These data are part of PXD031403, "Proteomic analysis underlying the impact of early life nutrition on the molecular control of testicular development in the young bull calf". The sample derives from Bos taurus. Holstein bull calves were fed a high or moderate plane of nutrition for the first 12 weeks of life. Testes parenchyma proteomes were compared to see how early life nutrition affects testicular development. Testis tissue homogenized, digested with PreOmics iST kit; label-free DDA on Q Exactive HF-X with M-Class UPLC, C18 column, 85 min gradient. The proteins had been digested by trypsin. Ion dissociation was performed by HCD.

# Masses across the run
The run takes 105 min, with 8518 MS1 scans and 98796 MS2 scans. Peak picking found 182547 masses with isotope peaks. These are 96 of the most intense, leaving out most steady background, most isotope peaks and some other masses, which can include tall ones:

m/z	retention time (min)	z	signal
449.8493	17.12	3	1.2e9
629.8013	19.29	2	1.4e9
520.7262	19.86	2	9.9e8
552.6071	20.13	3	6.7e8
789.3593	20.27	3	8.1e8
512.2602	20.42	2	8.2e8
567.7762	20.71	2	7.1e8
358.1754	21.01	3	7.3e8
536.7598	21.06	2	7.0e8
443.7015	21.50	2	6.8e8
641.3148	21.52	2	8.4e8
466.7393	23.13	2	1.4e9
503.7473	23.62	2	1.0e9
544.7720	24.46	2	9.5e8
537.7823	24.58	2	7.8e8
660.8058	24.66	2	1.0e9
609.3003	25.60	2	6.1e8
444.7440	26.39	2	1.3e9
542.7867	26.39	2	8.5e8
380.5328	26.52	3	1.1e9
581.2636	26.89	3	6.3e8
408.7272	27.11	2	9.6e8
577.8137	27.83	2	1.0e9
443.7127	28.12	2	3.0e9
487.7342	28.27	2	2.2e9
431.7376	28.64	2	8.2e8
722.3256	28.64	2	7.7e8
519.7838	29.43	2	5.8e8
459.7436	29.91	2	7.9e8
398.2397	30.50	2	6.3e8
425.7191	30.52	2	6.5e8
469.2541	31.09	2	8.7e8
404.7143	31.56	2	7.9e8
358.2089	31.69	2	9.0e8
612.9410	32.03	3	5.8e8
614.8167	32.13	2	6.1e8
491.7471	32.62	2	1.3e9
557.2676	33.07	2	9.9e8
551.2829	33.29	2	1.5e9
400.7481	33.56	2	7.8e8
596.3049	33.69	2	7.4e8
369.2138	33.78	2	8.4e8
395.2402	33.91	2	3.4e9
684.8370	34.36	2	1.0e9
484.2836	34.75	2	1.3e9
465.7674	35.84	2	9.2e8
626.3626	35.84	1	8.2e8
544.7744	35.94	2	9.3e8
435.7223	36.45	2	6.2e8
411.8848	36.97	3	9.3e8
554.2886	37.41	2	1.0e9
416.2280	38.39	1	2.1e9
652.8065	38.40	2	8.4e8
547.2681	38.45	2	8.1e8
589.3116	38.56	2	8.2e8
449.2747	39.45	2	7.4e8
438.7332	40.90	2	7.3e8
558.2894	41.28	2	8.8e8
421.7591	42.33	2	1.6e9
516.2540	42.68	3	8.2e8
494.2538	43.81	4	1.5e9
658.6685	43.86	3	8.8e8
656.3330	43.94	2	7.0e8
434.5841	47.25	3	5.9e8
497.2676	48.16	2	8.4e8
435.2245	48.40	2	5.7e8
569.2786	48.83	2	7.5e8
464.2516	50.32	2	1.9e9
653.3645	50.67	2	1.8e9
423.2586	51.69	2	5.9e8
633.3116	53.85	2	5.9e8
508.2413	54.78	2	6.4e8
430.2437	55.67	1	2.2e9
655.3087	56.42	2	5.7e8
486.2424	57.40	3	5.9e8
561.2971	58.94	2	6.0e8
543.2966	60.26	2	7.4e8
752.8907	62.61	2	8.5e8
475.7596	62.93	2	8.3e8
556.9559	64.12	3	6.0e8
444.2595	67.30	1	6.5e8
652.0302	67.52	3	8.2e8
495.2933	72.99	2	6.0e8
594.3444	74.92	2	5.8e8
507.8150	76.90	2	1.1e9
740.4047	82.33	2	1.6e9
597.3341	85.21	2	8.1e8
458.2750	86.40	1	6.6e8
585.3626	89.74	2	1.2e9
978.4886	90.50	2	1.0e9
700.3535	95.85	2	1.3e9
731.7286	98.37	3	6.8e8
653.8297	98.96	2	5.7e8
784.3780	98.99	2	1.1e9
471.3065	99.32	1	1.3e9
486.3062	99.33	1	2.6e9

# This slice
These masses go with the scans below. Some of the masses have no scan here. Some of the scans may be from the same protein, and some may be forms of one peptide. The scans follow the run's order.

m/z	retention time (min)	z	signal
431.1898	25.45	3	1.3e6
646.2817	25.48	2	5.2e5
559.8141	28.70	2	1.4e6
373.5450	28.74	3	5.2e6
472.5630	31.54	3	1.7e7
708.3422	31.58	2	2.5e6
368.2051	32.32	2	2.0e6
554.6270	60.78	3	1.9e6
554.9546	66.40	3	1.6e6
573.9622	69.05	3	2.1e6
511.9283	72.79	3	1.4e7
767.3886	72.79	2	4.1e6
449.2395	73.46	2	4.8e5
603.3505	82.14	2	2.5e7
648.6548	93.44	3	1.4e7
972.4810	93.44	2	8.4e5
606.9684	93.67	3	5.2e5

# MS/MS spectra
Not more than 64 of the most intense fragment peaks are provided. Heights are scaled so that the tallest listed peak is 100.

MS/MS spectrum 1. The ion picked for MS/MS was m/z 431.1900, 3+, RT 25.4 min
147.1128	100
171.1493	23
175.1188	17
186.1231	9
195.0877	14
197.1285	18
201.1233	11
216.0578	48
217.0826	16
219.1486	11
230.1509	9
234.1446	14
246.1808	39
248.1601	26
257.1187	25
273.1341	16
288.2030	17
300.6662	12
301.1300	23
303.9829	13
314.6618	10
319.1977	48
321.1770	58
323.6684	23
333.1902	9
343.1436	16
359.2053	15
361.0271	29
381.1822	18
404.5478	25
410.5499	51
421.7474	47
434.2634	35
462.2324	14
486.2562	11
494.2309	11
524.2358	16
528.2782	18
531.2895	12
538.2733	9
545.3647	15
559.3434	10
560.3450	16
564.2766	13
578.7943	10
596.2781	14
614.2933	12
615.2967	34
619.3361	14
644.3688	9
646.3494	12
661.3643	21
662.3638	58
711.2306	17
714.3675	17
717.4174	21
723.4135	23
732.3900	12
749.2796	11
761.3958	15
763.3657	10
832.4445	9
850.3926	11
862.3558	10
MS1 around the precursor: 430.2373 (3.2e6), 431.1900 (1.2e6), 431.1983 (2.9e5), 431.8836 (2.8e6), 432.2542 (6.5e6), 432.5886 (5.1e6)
ID: NDHDGDGFISSK [0.90]
Protein: peptidylprolyl isomerase (FKBP7, F6RD06)
Fragment assignments: 147.1128 = y1, 234.1446 = y2, 321.1770 = y3, 434.2634 = y4, 711.2306 = b7

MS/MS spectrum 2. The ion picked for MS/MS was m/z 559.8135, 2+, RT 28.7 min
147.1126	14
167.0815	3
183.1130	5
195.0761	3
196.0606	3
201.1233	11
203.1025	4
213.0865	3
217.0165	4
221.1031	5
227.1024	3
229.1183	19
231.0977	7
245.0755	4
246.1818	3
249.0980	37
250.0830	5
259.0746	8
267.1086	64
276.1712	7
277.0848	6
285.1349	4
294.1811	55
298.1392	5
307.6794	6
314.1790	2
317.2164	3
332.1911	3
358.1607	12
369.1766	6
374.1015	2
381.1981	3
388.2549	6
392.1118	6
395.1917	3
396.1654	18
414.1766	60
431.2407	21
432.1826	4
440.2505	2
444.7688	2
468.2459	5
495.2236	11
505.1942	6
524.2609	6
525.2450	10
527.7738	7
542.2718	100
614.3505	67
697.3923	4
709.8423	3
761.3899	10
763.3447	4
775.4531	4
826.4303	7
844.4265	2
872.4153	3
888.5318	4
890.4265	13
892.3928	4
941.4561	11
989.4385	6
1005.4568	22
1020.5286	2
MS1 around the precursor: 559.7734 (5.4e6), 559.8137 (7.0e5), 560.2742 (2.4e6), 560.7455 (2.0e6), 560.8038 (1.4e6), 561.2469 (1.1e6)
ID: TEISHYLKK [0.90]
Protein: peptidylprolyl isomerase (FKBP7, F6RD06)
Fragment assignments: 147.1126 = y1, 203.1025 = a2, 213.0865 = b2-H2O, 231.0977 = b2, 444.7688 = y7++, 775.4531 = y6, 844.4265 = b7, 888.5318 = y7

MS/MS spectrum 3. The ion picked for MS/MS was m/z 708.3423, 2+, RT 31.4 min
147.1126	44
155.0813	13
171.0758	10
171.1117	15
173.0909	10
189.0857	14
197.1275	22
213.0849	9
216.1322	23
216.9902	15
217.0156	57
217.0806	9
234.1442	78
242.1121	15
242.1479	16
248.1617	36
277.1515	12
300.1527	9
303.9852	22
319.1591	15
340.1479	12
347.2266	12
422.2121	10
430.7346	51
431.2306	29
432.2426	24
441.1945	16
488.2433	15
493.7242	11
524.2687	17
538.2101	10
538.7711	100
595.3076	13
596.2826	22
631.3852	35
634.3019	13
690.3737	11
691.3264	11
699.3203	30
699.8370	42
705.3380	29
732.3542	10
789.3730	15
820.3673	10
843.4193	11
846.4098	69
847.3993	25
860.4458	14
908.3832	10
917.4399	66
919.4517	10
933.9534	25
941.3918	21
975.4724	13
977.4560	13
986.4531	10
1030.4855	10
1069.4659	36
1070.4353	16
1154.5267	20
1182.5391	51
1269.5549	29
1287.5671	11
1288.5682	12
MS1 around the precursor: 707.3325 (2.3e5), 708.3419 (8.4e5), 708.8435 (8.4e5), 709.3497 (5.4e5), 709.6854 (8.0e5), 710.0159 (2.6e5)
ID: [Gln->pyro-Glu]-QIDTDNDRQLSK [0.99]
Protein: peptidylprolyl isomerase (FKBP7, F6RD06)
Fragment assignments: 147.1126 = y1, 189.0857 = internal-DT-CO, 197.1275 = a2, 216.1322 = y2-H2O, 217.0806 = internal-DT, 234.1442 = y2, 242.1479 = internal-QL, 340.1479 = b3, 347.2266 = y3, 422.2121 = y7-NH3++, 430.7346 = y7++, 441.1945 = b4, 488.2433 = y8++, 538.2101 = b5-H2O, 538.7711 = y9++, 596.2826 = y10++, 631.3852 = y5, 699.8370 = prec-NH3++, 843.4193 = y7-NH3, 860.4458 = y7, 941.3918 = b8, 975.4724 = y8, 1069.4659 = b9, 1182.5391 = b10, 1269.5549 = b11

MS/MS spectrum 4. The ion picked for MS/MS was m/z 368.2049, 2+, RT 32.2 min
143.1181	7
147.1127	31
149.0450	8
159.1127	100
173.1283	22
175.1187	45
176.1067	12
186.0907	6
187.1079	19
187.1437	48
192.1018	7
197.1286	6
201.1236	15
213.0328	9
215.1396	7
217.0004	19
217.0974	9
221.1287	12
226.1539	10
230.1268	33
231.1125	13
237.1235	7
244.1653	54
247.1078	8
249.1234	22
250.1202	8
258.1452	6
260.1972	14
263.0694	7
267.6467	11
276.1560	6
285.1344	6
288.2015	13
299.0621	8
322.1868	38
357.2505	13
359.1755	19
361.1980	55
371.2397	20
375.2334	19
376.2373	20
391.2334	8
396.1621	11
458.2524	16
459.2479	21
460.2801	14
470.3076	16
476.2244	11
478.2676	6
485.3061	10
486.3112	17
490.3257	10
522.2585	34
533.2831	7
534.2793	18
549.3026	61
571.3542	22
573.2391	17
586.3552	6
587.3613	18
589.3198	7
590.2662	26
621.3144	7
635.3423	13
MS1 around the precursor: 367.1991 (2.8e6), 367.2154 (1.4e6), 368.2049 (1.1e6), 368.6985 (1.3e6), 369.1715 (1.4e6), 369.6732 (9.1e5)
ID: SVASFPK [0.95]
Protein: Elongin-A (ELOA, F6R5L6)
Fragment assignments: 147.1127 = y1, 159.1127 = a2, 187.1079 = b2, 226.1539 = y2-H2O, 244.1653 = y2, 258.1452 = b3, 391.2334 = y3, 478.2676 = y4, 549.3026 = y5

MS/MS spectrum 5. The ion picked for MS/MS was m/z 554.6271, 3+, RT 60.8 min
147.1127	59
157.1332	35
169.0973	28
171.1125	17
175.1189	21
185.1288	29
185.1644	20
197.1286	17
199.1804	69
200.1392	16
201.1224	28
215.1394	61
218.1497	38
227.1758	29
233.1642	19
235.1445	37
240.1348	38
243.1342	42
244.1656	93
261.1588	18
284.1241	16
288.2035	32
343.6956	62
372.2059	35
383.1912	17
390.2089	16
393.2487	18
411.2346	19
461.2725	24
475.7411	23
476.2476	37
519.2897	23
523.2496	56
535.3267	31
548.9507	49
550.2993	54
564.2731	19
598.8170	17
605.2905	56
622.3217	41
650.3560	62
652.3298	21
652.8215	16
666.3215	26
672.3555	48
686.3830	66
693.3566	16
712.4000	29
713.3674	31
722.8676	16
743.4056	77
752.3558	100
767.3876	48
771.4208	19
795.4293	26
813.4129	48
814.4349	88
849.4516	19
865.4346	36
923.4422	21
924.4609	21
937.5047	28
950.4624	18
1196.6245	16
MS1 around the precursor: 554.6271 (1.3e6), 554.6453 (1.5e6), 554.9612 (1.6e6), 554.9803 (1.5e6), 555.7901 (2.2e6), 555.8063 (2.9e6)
ID: KGDLLNAHYDGFLAK [0.99]
Protein: peptidylprolyl isomerase (FKBP7, F6RD06)
Fragment assignments: 147.1127 = y1, 169.0973 = b2-NH3, 200.1392 = y2-H2O, 201.1224 = y2-NH3, 218.1497 = y2, 284.1241 = b3-NH3, 461.2725 = y4-NH3, 475.7411 = y8++, 535.3267 = y5, 548.9507 = prec-NH3+++, 564.2731 = b10++, 650.3560 = y6, 666.3215 = b12++, 672.3555 = y12-H2O++, 712.4000 = b7, 722.8676 = b13++, 767.3876 = y14++, 813.4129 = y7, 849.4516 = b8, 950.4624 = y8

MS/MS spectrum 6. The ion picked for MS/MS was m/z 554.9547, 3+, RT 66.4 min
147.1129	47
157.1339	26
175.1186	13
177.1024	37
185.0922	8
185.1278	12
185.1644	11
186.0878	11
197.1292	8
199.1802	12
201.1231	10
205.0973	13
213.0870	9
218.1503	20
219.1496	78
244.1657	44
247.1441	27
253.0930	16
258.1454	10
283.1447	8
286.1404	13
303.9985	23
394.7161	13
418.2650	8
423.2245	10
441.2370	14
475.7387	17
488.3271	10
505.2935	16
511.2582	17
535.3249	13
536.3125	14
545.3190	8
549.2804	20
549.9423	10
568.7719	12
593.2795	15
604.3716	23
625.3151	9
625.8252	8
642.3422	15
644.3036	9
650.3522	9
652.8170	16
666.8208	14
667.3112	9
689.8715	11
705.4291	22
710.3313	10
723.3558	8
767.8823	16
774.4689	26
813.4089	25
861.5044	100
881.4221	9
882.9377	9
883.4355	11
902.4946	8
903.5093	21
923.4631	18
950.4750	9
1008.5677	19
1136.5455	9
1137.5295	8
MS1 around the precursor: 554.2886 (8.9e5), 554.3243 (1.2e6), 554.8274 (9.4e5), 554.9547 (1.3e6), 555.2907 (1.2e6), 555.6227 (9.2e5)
Against scan 5, the neutral mass is about 0.98 Da heavier. The peaks in common include scan 5's y1, y2, y5, y6, y7, y8 and y8++. Shifted by that mass, divided by the ion's charge: that scan's b12++ to 666.8208, b13++ to 723.3558, y14++ to 767.8823.
ID: KGDLLN[Deamidated]AHYDGFLAK [0.99]
Protein: peptidylprolyl isomerase (FKBP7, F6RD06)
Fragment assignments: 147.1129 = y1, 201.1231 = y2-NH3, 218.1503 = y2, 283.1447 = b3-H2O, 286.1404 = internal-GDL, 475.7387 = y8++, 511.2582 = y9++, 535.3249 = y5, 549.2804 = prec-NH3+++, 568.7719 = y10++, 593.2795 = b11++, 625.3151 = y11++, 642.3422 = b6, 650.3522 = y6, 666.8208 = b12++, 723.3558 = b13++, 767.8823 = y14++, 813.4089 = y7, 950.4750 = y8, 1136.5455 = y10

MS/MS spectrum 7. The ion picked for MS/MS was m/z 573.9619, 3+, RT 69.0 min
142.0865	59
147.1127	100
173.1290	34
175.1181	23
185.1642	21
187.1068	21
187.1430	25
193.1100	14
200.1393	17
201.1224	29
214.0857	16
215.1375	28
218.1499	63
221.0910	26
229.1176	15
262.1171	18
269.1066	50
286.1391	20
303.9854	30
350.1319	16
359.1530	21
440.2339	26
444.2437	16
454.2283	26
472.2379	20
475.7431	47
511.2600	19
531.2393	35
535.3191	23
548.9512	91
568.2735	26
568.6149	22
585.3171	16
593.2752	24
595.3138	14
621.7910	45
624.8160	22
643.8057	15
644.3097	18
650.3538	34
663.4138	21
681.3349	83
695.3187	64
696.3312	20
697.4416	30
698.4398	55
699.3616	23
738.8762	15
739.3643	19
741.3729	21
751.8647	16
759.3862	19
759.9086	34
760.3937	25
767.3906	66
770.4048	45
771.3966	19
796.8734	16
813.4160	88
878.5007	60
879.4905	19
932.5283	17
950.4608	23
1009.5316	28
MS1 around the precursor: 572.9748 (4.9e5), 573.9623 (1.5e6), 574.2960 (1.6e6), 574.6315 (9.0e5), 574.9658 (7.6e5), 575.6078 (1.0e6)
Relative to scan 5, this peptide measures about 58.00 Da heavier. Shared peaks include scan 5's y1, y2, y5, y6, y7, y8, y8++ and y14++. Moved by the same mass, divided by the ion's charge: scan 5's b7 to 770.4048, b10++ to 593.2752, b12++ to 695.3187, b13++ to 751.8647.
ID: K[Carboxymethyl]GDLLNAHYDGFLAK [0.75]
Protein: peptidylprolyl isomerase (FKBP7, F6RD06), if the peptide is right
Fragment assignments: 147.1127 = y1, 200.1393 = y2-H2O, 201.1224 = y2-NH3, 218.1499 = y2, 229.1176 = internal-DL, 286.1391 = internal-GDL, 359.1530 = b3, 444.2437 = a4, 454.2283 = b8++, 472.2379 = b4, 475.7431 = y8++, 511.2600 = y9++, 535.3191 = y5, 568.2735 = y10++, 585.3171 = b5, 593.2752 = b10++, 621.7910 = b11++, 624.8160 = y11++, 650.3538 = y6, 695.3187 = b12++, 699.3616 = b6, 738.8762 = y13++, 751.8647 = b13++, 767.3906 = y14++, 770.4048 = b7, 813.4160 = y7, 950.4608 = y8

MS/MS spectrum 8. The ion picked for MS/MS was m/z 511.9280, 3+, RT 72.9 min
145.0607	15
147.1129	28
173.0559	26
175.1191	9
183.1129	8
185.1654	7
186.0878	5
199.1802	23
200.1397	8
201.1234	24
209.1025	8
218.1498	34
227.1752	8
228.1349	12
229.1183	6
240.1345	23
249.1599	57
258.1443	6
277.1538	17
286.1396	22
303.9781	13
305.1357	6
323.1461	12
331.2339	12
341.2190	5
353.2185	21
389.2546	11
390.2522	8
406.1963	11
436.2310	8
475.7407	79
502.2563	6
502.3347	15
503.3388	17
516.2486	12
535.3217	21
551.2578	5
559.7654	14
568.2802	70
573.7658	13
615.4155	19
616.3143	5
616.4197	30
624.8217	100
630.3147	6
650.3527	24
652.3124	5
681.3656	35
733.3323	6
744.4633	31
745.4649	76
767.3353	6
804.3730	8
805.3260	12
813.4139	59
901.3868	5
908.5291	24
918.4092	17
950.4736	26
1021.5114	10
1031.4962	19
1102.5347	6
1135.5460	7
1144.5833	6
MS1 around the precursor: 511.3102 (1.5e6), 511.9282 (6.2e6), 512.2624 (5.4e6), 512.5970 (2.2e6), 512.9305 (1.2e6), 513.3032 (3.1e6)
Relative to scan 5, this peptide measures about 128.10 Da lighter. The peaks in common include scan 5's y1, y2, y5, y6, y7, y8 and y8++.
ID: GDLLNAHYDGFLAK [0.99]
Protein: peptidylprolyl isomerase (FKBP7, F6RD06)
Fragment assignments: 145.0607 = a2, 147.1129 = y1, 173.0559 = b2, 186.0878 = internal-NA, 199.1802 = internal-LL-CO, 200.1397 = y2-H2O, 201.1234 = y2-NH3, 209.1025 = internal-AH, 218.1498 = y2, 227.1752 = internal-LL, 228.1349 = internal-LN, 229.1183 = internal-DL, 258.1443 = a3, 286.1396 = b3, 323.1461 = internal-NAH, 331.2339 = y3, 341.2190 = internal-LLN, 436.2310 = internal-LNAH, 475.7407 = y8++, 502.2563 = y9-H2O++, 535.3217 = y5, 559.7654 = y10-NH3++, 568.2802 = y10++, 616.3143 = y11-NH3++, 624.8217 = y11++, 650.3527 = y6, 681.3656 = y12++, 813.4139 = y7, 950.4736 = y8, 1021.5114 = y9, 1135.5460 = y10
Looks chimeric with: LYELIITR/2 at m/z 510.81, with 175.1191 = y1, 277.1538 = b2, 406.1963 = b3, 502.3347 = y4, 615.4155 = y5, 744.4633 = y6

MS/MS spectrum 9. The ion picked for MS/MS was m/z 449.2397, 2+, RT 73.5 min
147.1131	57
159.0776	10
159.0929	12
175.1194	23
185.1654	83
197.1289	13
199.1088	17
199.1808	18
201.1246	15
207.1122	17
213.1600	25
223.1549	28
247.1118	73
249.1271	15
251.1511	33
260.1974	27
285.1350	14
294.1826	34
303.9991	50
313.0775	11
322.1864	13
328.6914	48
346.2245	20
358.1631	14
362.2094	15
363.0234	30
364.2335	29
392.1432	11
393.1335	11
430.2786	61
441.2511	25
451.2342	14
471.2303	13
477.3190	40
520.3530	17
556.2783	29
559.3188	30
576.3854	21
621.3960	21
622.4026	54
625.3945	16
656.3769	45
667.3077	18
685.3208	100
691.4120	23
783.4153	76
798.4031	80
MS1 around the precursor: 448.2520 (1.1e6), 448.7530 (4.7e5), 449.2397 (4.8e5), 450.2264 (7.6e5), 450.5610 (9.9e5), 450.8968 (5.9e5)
ID: VLEDFFK [0.99]
Protein: peptidylprolyl isomerase (FKBP7, F6RD06)
Fragment assignments: 147.1131 = y1, 185.1654 = a2, 213.1600 = b2, 294.1826 = y2, 358.1631 = internal-LED, 392.1432 = internal-EDF, 441.2511 = y3, 556.2783 = y4, 667.3077 = y5-H2O, 685.3208 = y5, 798.4031 = y6

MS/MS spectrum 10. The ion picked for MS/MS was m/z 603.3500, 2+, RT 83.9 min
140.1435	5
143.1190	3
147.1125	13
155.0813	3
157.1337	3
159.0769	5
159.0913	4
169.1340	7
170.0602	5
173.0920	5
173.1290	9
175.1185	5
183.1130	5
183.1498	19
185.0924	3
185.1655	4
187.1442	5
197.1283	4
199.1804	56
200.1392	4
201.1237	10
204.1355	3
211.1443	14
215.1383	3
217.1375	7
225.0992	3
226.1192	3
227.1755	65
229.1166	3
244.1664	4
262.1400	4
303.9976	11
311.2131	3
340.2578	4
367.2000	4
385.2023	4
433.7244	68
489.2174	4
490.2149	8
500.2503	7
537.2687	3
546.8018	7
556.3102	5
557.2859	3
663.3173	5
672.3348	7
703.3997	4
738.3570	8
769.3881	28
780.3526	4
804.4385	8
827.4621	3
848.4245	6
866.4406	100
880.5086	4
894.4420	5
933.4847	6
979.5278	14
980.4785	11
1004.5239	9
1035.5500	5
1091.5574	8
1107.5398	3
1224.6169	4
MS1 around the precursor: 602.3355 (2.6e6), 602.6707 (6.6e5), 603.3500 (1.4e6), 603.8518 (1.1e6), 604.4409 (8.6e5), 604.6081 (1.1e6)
ID: LIIPPSFAYGK [0.99]
Protein: peptidylprolyl isomerase (FKBP7, F6RD06)
Fragment assignments: 147.1125 = y1, 183.1498 = internal-IP-CO, 185.0924 = internal-PS, 199.1804 = a2, 204.1355 = y2, 211.1443 = internal-IP, 227.1755 = b2, 340.2578 = b3, 367.2000 = y3, 385.2023 = y7++, 433.7244 = y8++, 500.2503 = internal-PPSFA, 546.8018 = y10++, 663.3173 = internal-PPSFAY, 672.3348 = y6, 769.3881 = y7, 848.4245 = y8-H2O, 866.4406 = y8, 979.5278 = y9

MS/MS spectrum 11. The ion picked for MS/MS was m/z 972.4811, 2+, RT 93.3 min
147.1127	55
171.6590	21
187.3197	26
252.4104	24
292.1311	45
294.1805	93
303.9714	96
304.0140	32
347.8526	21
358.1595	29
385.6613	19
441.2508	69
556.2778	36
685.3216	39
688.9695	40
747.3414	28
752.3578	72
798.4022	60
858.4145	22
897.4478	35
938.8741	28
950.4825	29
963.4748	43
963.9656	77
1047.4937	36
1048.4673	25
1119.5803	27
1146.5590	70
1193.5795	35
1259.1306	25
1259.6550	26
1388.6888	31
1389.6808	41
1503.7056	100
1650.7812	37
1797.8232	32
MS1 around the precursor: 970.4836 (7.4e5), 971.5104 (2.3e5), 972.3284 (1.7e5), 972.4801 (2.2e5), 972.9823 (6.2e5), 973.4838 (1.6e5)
Compared with scan 9, this peptide measures about 1046.48 Da heavier. Recurring here: that scan's y1, y2, y3, y4, y5 and y6. Shifted by that mass: that scan's b2 to 1259.6550 (b11 here).
ID: PRDQSYQTAVLEDFFK [0.99]
Protein: peptidylprolyl isomerase (FKBP7, F6RD06)
Fragment assignments: 147.1127 = y1, 292.1311 = internal-YQ, 294.1805 = y2, 358.1595 = internal-LED, 441.2508 = y3, 556.2778 = y4, 685.3216 = y5, 747.3414 = b6, 752.3578 = b13++, 798.4022 = y6, 950.4825 = y8-H2O, 963.4748 = prec-H2O++, 963.9656 = prec-NH3++, 1047.4937 = b9, 1146.5590 = b10, 1259.6550 = b11, 1388.6888 = b12, 1389.6808 = b12 13C, 1503.7056 = b13, 1650.7812 = b14, 1797.8232 = b15

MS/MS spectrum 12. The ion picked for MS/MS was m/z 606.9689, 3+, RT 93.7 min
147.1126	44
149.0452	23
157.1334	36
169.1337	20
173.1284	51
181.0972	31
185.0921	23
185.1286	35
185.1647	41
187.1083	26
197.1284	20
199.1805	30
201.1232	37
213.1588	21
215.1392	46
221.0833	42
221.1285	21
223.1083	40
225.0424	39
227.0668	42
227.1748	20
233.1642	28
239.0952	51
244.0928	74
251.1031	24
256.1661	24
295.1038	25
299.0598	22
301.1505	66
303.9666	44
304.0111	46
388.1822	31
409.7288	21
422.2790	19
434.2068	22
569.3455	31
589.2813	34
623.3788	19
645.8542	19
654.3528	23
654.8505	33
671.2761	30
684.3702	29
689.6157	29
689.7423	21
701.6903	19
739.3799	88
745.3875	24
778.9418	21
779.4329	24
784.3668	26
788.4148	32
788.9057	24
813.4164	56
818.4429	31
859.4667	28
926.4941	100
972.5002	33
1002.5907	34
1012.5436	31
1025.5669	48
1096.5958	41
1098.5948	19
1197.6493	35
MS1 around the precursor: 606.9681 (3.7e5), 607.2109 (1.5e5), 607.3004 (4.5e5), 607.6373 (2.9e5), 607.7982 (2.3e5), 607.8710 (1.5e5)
ID: DQSYQTAVLEDFFKK [0.99]
Protein: peptidylprolyl isomerase (FKBP7, F6RD06)
Fragment assignments: 147.1126 = y1, 227.0668 = b2-NH3, 244.0928 = b2, 301.1505 = internal-QTA, 422.2790 = y3, 569.3455 = y4, 654.3528 = y11-H2O++, 654.8505 = y11-NH3++, 684.3702 = y5, 788.4148 = y13++, 813.4164 = y6, 926.4941 = y7, 1025.5669 = y8, 1096.5958 = y9, 1197.6493 = y10

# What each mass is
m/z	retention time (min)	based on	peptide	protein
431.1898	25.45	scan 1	NDHDGDGFISSK	FKBP7
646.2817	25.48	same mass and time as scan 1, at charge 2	NDHDGDGFISSK	FKBP7
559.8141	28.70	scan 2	TEISHYLKK	FKBP7
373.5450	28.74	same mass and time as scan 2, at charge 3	TEISHYLKK	FKBP7
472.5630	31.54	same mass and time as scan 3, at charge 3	[Gln->pyro-Glu]-QIDTDNDRQLSK	FKBP7
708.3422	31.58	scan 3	[Gln->pyro-Glu]-QIDTDNDRQLSK	FKBP7
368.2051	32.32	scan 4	SVASFPK	ELOA
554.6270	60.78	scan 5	KGDLLNAHYDGFLAK	FKBP7
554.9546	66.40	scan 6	KGDLLN[Deamidated]AHYDGFLAK	FKBP7
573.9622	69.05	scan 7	K[Carboxymethyl]GDLLNAHYDGFLAK (uncertain)	FKBP7, if the peptide is right
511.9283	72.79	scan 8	GDLLNAHYDGFLAK	FKBP7
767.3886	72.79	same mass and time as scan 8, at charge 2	GDLLNAHYDGFLAK	FKBP7
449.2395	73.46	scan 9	VLEDFFK	FKBP7
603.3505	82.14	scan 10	LIIPPSFAYGK	FKBP7
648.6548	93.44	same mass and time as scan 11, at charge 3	PRDQSYQTAVLEDFFK	FKBP7
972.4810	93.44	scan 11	PRDQSYQTAVLEDFFK	FKBP7
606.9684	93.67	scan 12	DQSYQTAVLEDFFKK	FKBP7

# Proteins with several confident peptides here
- Scans 1, 2, 3, 5, 6, 8, 9, 10, 11 and 12: 9 peptides of peptidylprolyl isomerase (FKBP7, F6RD06). These scans cover residues 52-66, 111-121, 156-176 and 184-212 of its 222 residues. Scan 7 may belong here too.